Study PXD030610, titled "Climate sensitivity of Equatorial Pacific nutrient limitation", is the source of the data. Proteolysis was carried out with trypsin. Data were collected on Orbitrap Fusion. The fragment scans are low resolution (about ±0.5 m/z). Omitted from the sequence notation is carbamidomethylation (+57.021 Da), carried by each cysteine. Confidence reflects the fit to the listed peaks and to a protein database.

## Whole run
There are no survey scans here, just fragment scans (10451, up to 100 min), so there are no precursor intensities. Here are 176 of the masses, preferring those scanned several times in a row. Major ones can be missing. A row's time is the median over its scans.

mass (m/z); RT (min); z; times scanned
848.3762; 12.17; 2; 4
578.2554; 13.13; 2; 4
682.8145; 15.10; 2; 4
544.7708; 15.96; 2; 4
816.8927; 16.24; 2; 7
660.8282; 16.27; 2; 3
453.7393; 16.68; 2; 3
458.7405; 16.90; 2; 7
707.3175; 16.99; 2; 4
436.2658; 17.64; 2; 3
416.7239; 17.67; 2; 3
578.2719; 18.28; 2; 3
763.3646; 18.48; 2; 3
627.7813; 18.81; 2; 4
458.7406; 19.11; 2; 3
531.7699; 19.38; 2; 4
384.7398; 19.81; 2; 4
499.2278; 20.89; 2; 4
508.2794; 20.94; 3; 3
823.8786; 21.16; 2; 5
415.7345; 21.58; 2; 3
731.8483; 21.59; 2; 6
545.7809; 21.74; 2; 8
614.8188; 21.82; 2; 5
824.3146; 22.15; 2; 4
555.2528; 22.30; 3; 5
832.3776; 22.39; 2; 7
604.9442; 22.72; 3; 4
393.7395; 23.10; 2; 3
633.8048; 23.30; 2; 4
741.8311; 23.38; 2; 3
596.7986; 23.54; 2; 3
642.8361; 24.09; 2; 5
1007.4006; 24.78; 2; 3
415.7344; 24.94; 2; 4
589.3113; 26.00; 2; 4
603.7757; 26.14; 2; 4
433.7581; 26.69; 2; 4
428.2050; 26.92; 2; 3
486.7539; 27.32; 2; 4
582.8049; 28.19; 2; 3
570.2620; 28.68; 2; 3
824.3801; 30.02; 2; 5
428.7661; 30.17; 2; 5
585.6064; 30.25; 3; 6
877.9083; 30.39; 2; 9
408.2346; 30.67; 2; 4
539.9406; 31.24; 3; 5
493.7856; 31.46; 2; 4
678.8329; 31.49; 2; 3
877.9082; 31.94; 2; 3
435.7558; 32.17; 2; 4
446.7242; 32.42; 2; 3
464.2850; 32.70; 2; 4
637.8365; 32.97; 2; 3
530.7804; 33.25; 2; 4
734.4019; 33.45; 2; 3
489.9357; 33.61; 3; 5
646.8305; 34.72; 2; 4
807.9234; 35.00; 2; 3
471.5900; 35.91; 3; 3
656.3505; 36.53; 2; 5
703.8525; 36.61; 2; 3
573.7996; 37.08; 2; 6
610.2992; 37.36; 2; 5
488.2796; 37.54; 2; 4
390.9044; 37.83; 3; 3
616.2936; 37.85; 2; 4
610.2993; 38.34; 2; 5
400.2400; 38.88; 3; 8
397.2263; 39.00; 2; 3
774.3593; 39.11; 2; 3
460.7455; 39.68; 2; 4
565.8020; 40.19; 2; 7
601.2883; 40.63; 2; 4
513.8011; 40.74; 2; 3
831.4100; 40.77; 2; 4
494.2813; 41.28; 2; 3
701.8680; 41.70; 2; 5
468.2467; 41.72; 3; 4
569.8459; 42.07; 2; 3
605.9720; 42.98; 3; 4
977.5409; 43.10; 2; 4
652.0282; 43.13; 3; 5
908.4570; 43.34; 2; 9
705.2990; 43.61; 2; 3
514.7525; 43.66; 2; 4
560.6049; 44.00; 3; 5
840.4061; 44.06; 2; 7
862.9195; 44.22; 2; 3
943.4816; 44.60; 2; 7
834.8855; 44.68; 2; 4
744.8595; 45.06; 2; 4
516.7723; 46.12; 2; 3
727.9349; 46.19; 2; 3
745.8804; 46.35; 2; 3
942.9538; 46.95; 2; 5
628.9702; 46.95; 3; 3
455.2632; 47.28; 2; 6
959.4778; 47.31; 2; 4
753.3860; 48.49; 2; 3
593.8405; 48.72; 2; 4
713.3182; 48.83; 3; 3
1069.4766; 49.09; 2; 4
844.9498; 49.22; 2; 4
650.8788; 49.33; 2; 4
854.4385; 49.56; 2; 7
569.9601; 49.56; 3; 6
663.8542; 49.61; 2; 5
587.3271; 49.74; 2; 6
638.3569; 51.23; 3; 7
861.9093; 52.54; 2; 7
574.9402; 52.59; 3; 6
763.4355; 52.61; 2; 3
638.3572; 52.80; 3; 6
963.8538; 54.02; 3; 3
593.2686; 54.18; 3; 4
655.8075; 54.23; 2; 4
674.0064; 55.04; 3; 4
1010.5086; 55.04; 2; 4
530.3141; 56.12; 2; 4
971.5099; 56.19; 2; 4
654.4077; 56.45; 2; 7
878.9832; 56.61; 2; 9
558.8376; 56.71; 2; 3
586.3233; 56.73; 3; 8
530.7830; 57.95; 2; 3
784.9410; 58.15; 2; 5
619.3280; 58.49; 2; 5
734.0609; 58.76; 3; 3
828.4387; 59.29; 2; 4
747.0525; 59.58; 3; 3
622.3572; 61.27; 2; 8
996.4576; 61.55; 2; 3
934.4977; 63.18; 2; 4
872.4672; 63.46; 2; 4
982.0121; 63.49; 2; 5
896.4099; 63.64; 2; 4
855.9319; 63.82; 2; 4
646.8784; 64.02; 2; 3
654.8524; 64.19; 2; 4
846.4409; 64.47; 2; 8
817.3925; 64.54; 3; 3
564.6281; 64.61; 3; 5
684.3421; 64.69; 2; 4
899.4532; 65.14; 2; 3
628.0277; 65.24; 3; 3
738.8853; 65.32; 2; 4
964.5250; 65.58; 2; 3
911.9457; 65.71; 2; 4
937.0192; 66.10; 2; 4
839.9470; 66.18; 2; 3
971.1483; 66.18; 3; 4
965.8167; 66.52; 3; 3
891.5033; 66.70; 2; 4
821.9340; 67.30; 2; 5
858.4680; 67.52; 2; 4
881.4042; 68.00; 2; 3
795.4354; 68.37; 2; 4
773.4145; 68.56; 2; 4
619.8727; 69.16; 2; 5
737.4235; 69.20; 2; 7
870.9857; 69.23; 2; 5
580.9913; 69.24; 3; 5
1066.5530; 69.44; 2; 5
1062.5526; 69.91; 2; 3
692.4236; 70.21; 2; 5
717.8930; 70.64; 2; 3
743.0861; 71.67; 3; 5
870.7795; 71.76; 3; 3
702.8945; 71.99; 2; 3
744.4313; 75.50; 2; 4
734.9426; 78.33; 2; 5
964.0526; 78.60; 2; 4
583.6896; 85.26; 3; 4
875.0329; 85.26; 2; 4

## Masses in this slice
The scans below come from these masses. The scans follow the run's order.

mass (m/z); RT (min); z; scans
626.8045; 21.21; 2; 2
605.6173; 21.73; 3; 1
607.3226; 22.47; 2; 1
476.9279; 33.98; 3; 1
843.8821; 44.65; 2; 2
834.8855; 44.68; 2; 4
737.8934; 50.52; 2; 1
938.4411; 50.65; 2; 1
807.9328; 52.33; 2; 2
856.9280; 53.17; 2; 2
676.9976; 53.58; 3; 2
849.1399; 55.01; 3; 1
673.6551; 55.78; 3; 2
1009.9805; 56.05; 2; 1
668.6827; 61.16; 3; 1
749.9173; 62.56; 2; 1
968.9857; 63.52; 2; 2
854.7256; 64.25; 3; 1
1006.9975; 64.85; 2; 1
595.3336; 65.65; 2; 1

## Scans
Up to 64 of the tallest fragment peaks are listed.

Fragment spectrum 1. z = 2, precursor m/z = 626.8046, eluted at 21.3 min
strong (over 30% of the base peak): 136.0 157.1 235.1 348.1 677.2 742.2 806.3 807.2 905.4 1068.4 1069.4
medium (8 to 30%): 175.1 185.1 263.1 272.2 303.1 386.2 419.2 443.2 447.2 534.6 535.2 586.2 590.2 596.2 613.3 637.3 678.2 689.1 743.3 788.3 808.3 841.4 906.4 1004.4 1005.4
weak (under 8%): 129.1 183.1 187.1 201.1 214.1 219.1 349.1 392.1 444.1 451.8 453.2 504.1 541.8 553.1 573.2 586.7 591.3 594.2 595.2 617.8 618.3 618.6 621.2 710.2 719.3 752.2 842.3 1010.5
Ions assigned:
136.0	immonium Y
157.1	a2
175.1	y1
185.1	b2
272.2	y2
348.1	b3
386.2	y3
419.2	a4
443.2	y4
444.1	y4 isotope
447.2	b4
453.2	y8^2+
534.6	y9^2+
573.2	y5-NH3
590.2	y5
617.8	parent-H2O^2+
677.2	y6
678.2	y6 isotope
788.3	y7-H2O
806.3	y7
807.2	y7 isotope
905.4	y8
906.4	y8 isotope
1068.4	y9
1069.4	y9 isotope
Proposed sequence: AIYVESM(ox)GNPR
Confidence: confident

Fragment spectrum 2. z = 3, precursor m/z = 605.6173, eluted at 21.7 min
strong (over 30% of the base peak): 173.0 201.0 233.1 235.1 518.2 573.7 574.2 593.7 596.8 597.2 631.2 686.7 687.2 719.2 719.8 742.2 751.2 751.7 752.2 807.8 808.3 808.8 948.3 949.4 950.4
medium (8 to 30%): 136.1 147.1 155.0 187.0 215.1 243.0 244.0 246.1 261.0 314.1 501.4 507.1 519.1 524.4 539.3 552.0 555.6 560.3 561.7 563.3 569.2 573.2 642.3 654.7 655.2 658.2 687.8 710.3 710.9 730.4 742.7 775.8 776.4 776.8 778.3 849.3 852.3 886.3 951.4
Ions assigned:
173.0	a2
201.0	b2
246.1	y2
314.1	b3
518.2	y5
519.1	y5 isotope
593.7	y11^2+
631.2	y6
658.2	y12^2+
686.7	y13^2+
730.4	y7
751.7	y14^2+
776.4	b7
807.8	y15^2+
948.3	b9
949.4	b9 isotope
Proposed sequence: AEIEGEM(ox)GDHVIGSQAR
Confidence: confident

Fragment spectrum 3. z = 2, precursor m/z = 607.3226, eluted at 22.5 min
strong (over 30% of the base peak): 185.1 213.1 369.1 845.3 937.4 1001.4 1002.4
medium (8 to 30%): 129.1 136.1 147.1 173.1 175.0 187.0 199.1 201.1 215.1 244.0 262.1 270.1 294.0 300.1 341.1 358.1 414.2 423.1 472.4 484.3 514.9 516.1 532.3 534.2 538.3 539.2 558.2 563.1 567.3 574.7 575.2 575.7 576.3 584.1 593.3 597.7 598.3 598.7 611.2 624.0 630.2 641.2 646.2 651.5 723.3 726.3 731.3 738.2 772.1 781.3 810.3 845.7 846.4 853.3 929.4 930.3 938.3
Ions assigned:
175.0	y1
185.1	a2
213.1	b2
270.1	b3
341.1	a4
369.1	y3 or b4
423.1	y7^2+
567.3	b6-NH3
598.3	parent-H2O^2+
630.2	y5
731.3	y6 or b7
845.3	y7
1001.4	y9
1002.4	y9 isotope
Proposed sequence: VIGVNTM(ox)NPPR
Confidence: confident

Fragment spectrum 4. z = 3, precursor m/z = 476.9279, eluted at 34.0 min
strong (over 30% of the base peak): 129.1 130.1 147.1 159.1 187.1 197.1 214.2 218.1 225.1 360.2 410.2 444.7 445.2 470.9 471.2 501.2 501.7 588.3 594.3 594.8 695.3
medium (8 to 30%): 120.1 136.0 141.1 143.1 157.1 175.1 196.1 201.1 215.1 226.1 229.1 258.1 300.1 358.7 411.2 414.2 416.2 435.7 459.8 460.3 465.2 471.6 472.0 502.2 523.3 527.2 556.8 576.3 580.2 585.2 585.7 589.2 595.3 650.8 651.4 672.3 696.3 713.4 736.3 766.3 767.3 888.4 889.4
Ions assigned:
129.1	y1-H2O
147.1	y1
201.1	y2-NH3
214.2	a2
218.1	y2
225.1	b2-NH3
358.7	y7^2+
360.2	y4
410.2	b4-H2O
416.2	y8^2+
444.7	y9^2+
470.9	parent-H2O^3+
501.2	y10^2+
523.3	b5-H2O
580.2	b6-H2O
588.3	y6
594.3	y12^2+
651.4	y13^2+
713.4	b7
888.4	y9
889.4	y9 isotope
Proposed sequence: QLGELGDKIDAAAK
Confidence: confident

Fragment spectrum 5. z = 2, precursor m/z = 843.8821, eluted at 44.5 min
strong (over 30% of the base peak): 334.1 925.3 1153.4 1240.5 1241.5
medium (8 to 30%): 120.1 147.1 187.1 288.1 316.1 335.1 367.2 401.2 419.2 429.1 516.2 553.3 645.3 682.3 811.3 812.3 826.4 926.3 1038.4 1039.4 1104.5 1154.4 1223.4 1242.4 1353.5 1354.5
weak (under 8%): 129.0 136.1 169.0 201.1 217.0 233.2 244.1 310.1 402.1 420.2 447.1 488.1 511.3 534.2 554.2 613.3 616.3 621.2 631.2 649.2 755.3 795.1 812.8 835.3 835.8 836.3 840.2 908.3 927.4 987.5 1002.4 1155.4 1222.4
Ions assigned:
120.1	immonium F
129.0	y1-H2O
136.1	immonium Y
147.1	y1
169.0	b2-H2O
187.1	b2
310.1	y2
316.1	b3-H2O
334.1	b3
367.2	y3
419.2	a4
429.1	b4-H2O
447.1	b4
516.2	b5-H2O
534.2	b5
553.3	y5
554.2	y5 isotope
621.2	a6
631.2	b6-H2O
649.2	b6
682.3	y6
811.3	y7
812.3	y7 isotope
908.3	y8-NH3
925.3	y8
926.3	y8 isotope
987.5	b9-H2O
1038.4	y9
1039.4	y9 isotope
1153.4	y10
1154.4	y10 isotope
1222.4	y11-H2O
1223.4	y11-NH3
1240.5	y11
1241.5	y11 isotope
1353.5	y12
1354.5	y12 isotope
Proposed sequence: EGFISDINEEGEGYK
Confidence: confident

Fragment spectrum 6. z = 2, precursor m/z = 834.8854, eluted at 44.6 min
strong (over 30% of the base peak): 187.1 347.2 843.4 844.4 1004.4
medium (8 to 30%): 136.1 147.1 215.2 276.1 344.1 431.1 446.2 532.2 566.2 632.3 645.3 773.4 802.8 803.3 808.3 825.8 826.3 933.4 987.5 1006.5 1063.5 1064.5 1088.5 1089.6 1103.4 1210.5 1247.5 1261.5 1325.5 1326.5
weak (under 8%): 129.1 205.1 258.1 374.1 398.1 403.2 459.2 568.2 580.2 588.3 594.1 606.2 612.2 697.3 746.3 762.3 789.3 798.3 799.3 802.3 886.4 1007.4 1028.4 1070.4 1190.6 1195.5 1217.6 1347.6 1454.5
Ions assigned:
129.1	y1-H2O
136.1	immonium Y
147.1	y1
187.1	a2
215.2	b2
258.1	y2-H2O
276.1	y2
344.1	b3
347.2	y3
431.1	a4
446.2	y4
459.2	b4
532.2	y9^2+
588.3	b5-H2O
606.2	b5
632.3	y5
645.3	b6-H2O
746.3	y6
798.3	a7
808.3	b7-H2O
825.8	parent-H2O^2+
826.3	b7
843.4	y7
844.4	y7 isotope
1006.5	y8
1007.4	y8 isotope
1063.5	y9
1064.5	y9 isotope
1195.5	a10
1210.5	y10
1325.5	y11
1326.5	y11 isotope
1454.5	y12
Proposed sequence: TLEDM(ox)GYPNWVAEK
Confidence: confident

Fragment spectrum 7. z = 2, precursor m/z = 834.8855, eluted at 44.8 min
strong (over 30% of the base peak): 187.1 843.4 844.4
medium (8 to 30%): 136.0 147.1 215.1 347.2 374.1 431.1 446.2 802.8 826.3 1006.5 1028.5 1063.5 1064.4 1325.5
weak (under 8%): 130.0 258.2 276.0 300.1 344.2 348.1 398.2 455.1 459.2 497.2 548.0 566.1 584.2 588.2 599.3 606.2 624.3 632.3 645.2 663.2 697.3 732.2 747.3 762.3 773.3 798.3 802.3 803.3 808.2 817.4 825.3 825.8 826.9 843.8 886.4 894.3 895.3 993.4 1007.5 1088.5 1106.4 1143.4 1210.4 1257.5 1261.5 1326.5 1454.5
The same precursor as scan 6 and at about the same time. The peaks in common include scan 6's y4, y5, y7, y8, y9, y10, y11 and y12.
Ions assigned:
130.0	y1-NH3
136.0	immonium Y
147.1	y1
187.1	a2
215.1	b2
258.2	y2-H2O
276.0	y2
344.2	b3
347.2	y3
431.1	a4
446.2	y4
459.2	b4
588.2	b5-H2O
606.2	b5
632.3	y5
645.2	b6-H2O
663.2	b6
798.3	a7
808.2	b7-H2O
825.3	y7-H2O
825.8	parent-H2O^2+
843.4	y7
1006.5	y8
1007.5	y8 isotope
1063.5	y9
1064.4	y9 isotope
1210.4	y10
1325.5	y11
1326.5	y11 isotope
1454.5	y12
Proposed sequence: TLEDM(ox)GYPNWVAEK
Confidence: confident

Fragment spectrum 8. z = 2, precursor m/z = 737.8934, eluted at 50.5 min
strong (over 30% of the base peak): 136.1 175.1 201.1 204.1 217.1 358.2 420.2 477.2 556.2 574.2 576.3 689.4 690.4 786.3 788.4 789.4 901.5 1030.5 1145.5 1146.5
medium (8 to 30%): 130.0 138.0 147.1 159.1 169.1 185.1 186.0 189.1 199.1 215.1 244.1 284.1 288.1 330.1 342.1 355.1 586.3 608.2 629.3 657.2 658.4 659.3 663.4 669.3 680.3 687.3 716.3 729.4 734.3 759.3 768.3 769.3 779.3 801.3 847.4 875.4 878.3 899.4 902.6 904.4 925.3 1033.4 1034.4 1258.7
Ions assigned: none
Proposed sequence: none found

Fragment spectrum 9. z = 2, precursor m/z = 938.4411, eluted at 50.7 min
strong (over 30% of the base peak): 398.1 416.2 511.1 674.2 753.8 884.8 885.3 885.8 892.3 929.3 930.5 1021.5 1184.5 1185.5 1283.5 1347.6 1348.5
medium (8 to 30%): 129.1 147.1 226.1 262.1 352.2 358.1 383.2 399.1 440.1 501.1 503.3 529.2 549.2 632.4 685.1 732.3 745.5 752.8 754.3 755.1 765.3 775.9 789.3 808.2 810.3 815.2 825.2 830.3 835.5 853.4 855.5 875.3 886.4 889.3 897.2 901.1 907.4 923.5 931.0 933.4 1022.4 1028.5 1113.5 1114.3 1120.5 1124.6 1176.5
Ions assigned:
129.1	y1-H2O
147.1	y1
398.1	b4-H2O or y4-H2O
416.2	y4 or b4
501.1	a5
503.3	y5
511.1	b5-H2O or y9^2+
529.2	b5
632.4	y6
674.2	b6-H2O or y11^2+
745.5	y7
855.5	b7
875.3	y8-NH3
892.3	y8
929.3	parent-H2O^2+
1021.5	y9
1022.4	y9 isotope
1113.5	b9-H2O
1114.3	b9-NH3
1184.5	y10
1185.5	y10 isotope
1347.6	y11
1348.5	y11 isotope
Proposed sequence: EGNDLYYEM(ox)IESGVIK
Confidence: leaning
Not ruled out: EGNDLYYEM(ox)IEGSVIK (doubtful)

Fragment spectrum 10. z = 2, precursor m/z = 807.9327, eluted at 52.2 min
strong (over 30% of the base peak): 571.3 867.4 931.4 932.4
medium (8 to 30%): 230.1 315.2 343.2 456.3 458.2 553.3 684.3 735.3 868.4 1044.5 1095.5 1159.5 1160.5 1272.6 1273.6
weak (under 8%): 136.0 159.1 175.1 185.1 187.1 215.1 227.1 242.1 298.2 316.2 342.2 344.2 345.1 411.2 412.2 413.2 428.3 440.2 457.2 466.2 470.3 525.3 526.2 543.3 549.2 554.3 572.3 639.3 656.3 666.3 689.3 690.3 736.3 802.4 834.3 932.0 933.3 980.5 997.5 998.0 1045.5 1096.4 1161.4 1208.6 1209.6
Ions assigned:
159.1	b2
175.1	y1
215.1	y2-NH3
230.1	b3
315.2	a4
343.2	b4
345.1	y3
428.3	a5
456.3	b5
457.2	b5 isotope
466.2	y9^2+
543.3	a6
549.2	y5
553.3	b6-H2O
571.3	b6
572.3	b6 isotope
656.3	a7
666.3	b7-H2O
684.3	b7
735.3	y7
736.3	y7 isotope
834.3	y8
931.4	y9
1044.5	y10
1045.5	y10 isotope
1095.5	a12
1159.5	y11
1160.5	y11 isotope
1272.6	y12
1273.6	y12 isotope
Proposed sequence: TGAIIDIPVGQ(deam)GM(ox)LGR
Confidence: confident

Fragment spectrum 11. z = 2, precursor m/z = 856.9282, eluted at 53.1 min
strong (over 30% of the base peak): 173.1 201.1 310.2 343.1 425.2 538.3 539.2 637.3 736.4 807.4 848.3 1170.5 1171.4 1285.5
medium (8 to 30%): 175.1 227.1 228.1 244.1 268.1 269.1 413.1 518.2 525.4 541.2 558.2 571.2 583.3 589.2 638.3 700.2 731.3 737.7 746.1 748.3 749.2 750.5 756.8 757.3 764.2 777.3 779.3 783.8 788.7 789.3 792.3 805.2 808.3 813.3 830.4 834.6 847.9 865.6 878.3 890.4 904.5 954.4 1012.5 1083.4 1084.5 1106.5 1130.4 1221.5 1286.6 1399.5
Ions assigned:
173.1	a2
201.1	b2
310.2	y2
425.2	y3
538.3	y4
637.3	y5
638.3	y5 isotope
700.2	y12^2+
731.3	a7
736.4	y6
756.8	y13^2+
807.4	y7
808.3	y7 isotope
813.3	y14^2+
848.3	parent-H2O^2+
954.4	y8
1083.4	y9
1084.5	y9 isotope
1170.5	y10
1285.5	y11
1286.6	y11 isotope
1399.5	y12
Proposed sequence: SLLNDSEM(ox)AVVLDYK
Confidence: confident

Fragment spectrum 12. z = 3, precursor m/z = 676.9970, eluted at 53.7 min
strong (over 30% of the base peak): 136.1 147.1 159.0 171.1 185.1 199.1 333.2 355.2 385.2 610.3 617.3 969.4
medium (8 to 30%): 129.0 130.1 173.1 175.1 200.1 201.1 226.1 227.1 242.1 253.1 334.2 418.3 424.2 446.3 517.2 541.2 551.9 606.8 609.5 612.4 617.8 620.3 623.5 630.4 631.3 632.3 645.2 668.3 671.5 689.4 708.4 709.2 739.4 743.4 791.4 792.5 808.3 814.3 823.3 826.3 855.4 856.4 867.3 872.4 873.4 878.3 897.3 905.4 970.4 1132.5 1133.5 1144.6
Ions assigned:
129.0	y1-H2O
130.1	y1-NH3
136.1	immonium Y
147.1	y1
159.0	immonium W
171.1	a2
199.1	b2
242.1	a3 or b5^2+
333.2	y2
355.2	y5^2+
385.2	b4
446.3	y3
610.3	b6
708.4	y5
739.4	b7
808.3	b8-H2O
823.3	y13^2+
826.3	b8
855.4	y6
897.3	b9
969.4	y7
970.4	y7 isotope
1132.5	y8
1133.5	y8 isotope
Proposed sequence: VVADPQESAYNM(ox)VYLWK
Confidence: confident

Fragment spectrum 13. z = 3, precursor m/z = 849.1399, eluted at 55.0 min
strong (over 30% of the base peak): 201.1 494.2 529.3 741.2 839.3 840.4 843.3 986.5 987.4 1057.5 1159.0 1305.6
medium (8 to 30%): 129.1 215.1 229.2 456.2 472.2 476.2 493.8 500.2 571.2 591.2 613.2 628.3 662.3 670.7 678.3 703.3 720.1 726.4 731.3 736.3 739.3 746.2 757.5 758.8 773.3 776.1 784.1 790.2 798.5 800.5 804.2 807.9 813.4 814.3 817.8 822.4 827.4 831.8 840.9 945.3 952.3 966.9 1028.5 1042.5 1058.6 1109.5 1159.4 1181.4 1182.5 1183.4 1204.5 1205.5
Ions assigned: none
Proposed sequence: no peptide assigned

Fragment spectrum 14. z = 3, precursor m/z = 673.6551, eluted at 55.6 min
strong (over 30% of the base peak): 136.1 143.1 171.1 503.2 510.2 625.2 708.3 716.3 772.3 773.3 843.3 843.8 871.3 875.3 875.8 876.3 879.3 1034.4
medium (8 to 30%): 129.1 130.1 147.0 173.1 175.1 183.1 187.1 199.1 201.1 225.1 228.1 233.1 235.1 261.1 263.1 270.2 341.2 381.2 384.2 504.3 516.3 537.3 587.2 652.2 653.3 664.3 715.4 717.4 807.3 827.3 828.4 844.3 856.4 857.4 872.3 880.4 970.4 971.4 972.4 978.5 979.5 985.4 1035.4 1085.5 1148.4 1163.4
Ions assigned:
129.1	y1-H2O
130.1	y1-NH3
136.1	immonium Y
143.1	a2
147.0	y1
171.1	b2
270.2	b3
381.2	y3
510.2	y4
537.3	b6
625.2	y5
772.3	y6
773.3	y6 isotope
827.3	y14^2+
856.4	b9
871.3	y7
872.3	y7 isotope
875.8	y15^2+
985.4	b10
1034.4	y8
1035.4	y8 isotope
1148.4	b11
1163.4	y9
Proposed sequence: VAVPLGTM(ox)AEYVFDESM(ox)K
Confidence: confident

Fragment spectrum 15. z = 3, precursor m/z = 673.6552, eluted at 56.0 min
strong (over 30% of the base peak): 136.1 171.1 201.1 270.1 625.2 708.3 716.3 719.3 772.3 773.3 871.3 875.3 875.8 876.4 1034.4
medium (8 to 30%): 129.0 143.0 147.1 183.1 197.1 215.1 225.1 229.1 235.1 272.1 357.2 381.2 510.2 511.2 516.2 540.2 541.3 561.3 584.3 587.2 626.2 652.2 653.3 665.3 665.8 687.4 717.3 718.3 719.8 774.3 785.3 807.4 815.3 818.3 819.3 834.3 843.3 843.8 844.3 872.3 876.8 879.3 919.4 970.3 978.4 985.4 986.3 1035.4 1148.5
Same precursor as scan 14 and at about the same time. Recurring here: that scan's b11, y1, y3, y4, y5, y6, y7 and y8.
Ions assigned:
129.0	y1-H2O
136.1	immonium Y
143.0	a2
147.1	y1
171.1	b2
270.1	b3
381.2	y3
510.2	y4
625.2	y5
626.2	y5 isotope
772.3	y6
773.3	y6 isotope
785.3	b8
871.3	y7
872.3	y7 isotope
875.3	y15^2+
985.4	b10
986.3	b10 isotope
1034.4	y8
1035.4	y8 isotope
1148.5	b11
Proposed sequence: VAVPLGTM(ox)AEYVFDESM(ox)K
Confidence: confident

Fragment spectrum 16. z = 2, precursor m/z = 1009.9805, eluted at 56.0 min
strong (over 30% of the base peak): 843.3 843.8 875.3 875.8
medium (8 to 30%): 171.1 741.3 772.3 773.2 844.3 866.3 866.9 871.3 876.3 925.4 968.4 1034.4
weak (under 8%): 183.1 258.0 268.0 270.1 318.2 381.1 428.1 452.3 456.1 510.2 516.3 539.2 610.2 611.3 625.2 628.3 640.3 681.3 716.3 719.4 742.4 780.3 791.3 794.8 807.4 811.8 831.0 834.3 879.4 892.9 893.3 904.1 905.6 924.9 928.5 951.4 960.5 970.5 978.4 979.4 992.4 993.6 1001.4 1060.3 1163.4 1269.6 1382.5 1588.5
Same neutral mass as scan 15, at another charge and at about the same time. The peaks in common include scan 15's b3, y3, y4, y5, y6, y7, y8 and y15^2+.
Ions assigned:
171.1	b2
270.1	b3
381.1	y3
452.3	a5
510.2	y4
625.2	y5
772.3	y6
773.2	y6 isotope
866.3	y15-H2O^2+
871.3	y7
875.8	y15^2+
925.4	y16^2+
960.5	y17^2+
968.4	b10-NH3
1034.4	y8
1163.4	y9
Proposed sequence: VAVPLGTM(ox)AEYVFDESM(ox)K
Confidence: confident

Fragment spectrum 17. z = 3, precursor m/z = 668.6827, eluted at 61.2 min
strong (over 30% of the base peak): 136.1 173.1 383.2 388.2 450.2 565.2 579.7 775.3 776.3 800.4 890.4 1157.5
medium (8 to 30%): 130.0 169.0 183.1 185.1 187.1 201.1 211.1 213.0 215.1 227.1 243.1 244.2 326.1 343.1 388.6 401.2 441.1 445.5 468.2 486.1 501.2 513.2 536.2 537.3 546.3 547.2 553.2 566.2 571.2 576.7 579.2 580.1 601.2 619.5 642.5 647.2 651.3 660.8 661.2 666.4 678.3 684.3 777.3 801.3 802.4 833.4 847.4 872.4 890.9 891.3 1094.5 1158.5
Ions assigned:
136.1	immonium Y
215.1	a2
243.1	b2
383.2	b4-H2O
388.2	y7^2+
401.2	b4
450.2	y4
565.2	y5
571.2	b6
579.7	y11^2+
660.8	y12^2+
678.3	y6
684.3	b7
775.3	y7
776.3	y7 isotope
847.4	b8
890.4	y8
1157.5	y11
1158.5	y11 isotope
Proposed sequence: Q(deam)IASLGIYPAVDPLDSTSR
Confidence: confident

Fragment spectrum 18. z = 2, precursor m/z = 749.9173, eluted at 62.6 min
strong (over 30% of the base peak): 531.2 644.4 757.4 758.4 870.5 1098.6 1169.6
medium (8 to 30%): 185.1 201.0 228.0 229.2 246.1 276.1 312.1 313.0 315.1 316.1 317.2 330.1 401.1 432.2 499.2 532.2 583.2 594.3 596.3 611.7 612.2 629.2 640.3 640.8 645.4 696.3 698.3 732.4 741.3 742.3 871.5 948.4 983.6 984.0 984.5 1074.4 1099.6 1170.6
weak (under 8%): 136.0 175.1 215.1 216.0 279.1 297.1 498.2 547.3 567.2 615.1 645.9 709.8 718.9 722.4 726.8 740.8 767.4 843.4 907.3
Ions assigned:
175.1	y1
185.1	b2-NH3
228.0	y2-H2O
246.1	y2
312.1	b3-H2O
313.0	b3-NH3
317.2	y3
330.1	b3
401.1	b4
432.2	y4
498.2	b5-H2O
499.2	b5-NH3
531.2	y5
532.2	y5 isotope
612.2	b6-NH3
629.2	b6
644.4	y6
645.4	y6 isotope
740.8	parent-H2O^2+
742.3	b7
757.4	y7
758.4	y7 isotope
870.5	y8
871.5	y8 isotope
983.6	y9
1098.6	y10
1099.6	y10 isotope
1169.6	y11
1170.6	y11 isotope
Proposed sequence: NSQADLILLVDAAR
Confidence: confident

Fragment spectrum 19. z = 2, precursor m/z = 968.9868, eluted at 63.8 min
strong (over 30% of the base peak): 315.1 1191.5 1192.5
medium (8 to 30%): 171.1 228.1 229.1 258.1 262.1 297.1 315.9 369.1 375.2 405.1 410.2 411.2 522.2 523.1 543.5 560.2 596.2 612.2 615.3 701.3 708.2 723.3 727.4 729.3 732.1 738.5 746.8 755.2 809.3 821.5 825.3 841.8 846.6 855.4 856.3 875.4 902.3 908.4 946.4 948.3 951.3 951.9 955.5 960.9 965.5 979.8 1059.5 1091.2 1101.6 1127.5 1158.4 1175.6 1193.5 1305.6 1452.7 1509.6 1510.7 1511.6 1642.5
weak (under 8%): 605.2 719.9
Ions assigned:
228.1	b2
262.1	y2
297.1	b3-H2O
315.1	b3
375.2	y3
410.2	b4-H2O
522.2	y4
596.2	y10^2+
615.3	b6-NH3
708.2	y5
729.3	b7-NH3
755.2	y13^2+
825.3	b8-H2O
855.4	y15^2+
908.4	y7
965.5	y8
1191.5	y10
1192.5	y10 isotope
1305.6	y11
1452.7	y12
1509.6	y13
Proposed sequence: VQSIGFNPEGSLWM(ox)LSR
Confidence: confident

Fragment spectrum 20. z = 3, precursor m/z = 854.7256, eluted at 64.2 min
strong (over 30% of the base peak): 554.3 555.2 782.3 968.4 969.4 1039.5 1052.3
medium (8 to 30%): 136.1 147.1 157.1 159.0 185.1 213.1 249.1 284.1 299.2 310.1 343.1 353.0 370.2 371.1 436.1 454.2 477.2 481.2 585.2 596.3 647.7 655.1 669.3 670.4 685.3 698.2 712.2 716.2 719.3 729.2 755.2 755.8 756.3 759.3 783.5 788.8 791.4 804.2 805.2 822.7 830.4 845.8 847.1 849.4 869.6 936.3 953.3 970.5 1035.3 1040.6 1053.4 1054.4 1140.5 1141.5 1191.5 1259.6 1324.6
Ions assigned:
136.1	immonium Y
147.1	y1
157.1	a2
159.0	immonium W
185.1	b2
299.2	b3
310.1	y2
370.2	b4
554.3	y4
555.2	y4 isotope
669.3	y5
670.4	y5 isotope
712.2	b14^2+
719.3	b7
755.8	y13^2+
782.3	y6
783.5	y6 isotope
788.8	b16-H2O^2+
805.2	y14^2+
936.3	b9-NH3
953.3	b9
968.4	y7
969.4	y7 isotope
1035.3	b10-NH3
1039.5	y8
1040.6	y8 isotope
1052.3	b10
1140.5	y9
1141.5	y9 isotope
Proposed sequence: AINASDM(ox)SM(ox)VPDASTAWIDPFYK
Confidence: confident

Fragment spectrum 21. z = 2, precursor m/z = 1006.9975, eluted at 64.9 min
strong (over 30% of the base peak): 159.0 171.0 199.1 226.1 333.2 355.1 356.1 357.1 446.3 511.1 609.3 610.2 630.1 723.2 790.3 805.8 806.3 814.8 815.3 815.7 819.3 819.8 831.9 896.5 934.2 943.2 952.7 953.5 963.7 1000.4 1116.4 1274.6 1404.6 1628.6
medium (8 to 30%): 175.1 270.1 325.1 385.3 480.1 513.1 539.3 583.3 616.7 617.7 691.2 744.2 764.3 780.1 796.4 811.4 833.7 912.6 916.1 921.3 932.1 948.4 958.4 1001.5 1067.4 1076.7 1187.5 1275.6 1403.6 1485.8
Compared with scan 12, the neutral mass is about 15.99 Da lighter. Shared peaks include that scan's b2, b4, y2 and y3. Moved by the same mass: that scan's y7 to 953.5, y8 to 1116.4.
Ions assigned:
159.0	immonium W
171.0	a2
199.1	b2
270.1	b3
333.2	y2
385.3	b4
446.3	y3
609.3	y4
814.8	y13^2+
948.4	y16-H2O^2+
953.5	y7
1116.4	y8
1187.5	y9
1274.6	y10
1275.6	y10 isotope
1403.6	y11
1404.6	b13
1628.6	y13
Proposed sequence: VVADPQESAYNMVYLWK
Confidence: confident

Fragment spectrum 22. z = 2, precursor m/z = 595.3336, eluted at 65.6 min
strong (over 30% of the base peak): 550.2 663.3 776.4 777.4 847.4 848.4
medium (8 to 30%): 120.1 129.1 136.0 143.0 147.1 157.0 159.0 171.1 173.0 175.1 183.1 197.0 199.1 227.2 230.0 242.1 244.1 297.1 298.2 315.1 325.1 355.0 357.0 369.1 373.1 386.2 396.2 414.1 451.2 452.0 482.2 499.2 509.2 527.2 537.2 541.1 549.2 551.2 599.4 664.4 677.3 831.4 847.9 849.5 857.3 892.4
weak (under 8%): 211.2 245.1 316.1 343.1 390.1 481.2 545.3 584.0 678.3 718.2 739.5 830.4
Ions assigned:
120.1	immonium F
157.0	y1-H2O
173.0	b2
175.1	y1
230.0	b3
315.1	a4
325.1	b4-H2O
343.1	b4
396.2	b5-H2O
414.1	b5
451.2	y3
509.2	b6-H2O or y9^2+
527.2	b6
550.2	y4
551.2	y4 isotope
663.3	y5
664.4	y5 isotope
739.5	b8
776.4	y6
777.4	y6 isotope
830.4	y7-NH3
847.4	y7
Proposed sequence: GDGLALLVFER
Confidence: confident

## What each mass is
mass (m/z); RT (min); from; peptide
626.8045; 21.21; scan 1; AIYVESM(ox)GNPR
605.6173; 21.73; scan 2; AEIEGEM(ox)GDHVIGSQAR
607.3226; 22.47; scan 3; VIGVNTM(ox)NPPR
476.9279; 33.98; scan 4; QLGELGDKIDAAAK
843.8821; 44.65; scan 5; EGFISDINEEGEGYK
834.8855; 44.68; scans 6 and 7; TLEDM(ox)GYPNWVAEK
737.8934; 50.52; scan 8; no label
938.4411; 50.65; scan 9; EGNDLYYEM(ox)IESGVIK (uncertain)
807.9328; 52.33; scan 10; TGAIIDIPVGQ(deam)GM(ox)LGR
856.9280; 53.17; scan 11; SLLNDSEM(ox)AVVLDYK
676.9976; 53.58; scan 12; VVADPQESAYNM(ox)VYLWK
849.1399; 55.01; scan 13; no label
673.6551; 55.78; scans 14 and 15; VAVPLGTM(ox)AEYVFDESM(ox)K
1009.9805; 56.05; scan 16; VAVPLGTM(ox)AEYVFDESM(ox)K
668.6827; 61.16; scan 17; Q(deam)IASLGIYPAVDPLDSTSR
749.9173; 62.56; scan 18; NSQADLILLVDAAR
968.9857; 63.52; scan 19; VQSIGFNPEGSLWM(ox)LSR
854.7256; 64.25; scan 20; AINASDM(ox)SM(ox)VPDASTAWIDPFYK
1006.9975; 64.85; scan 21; VVADPQESAYNMVYLWK
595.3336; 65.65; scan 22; GDGLALLVFER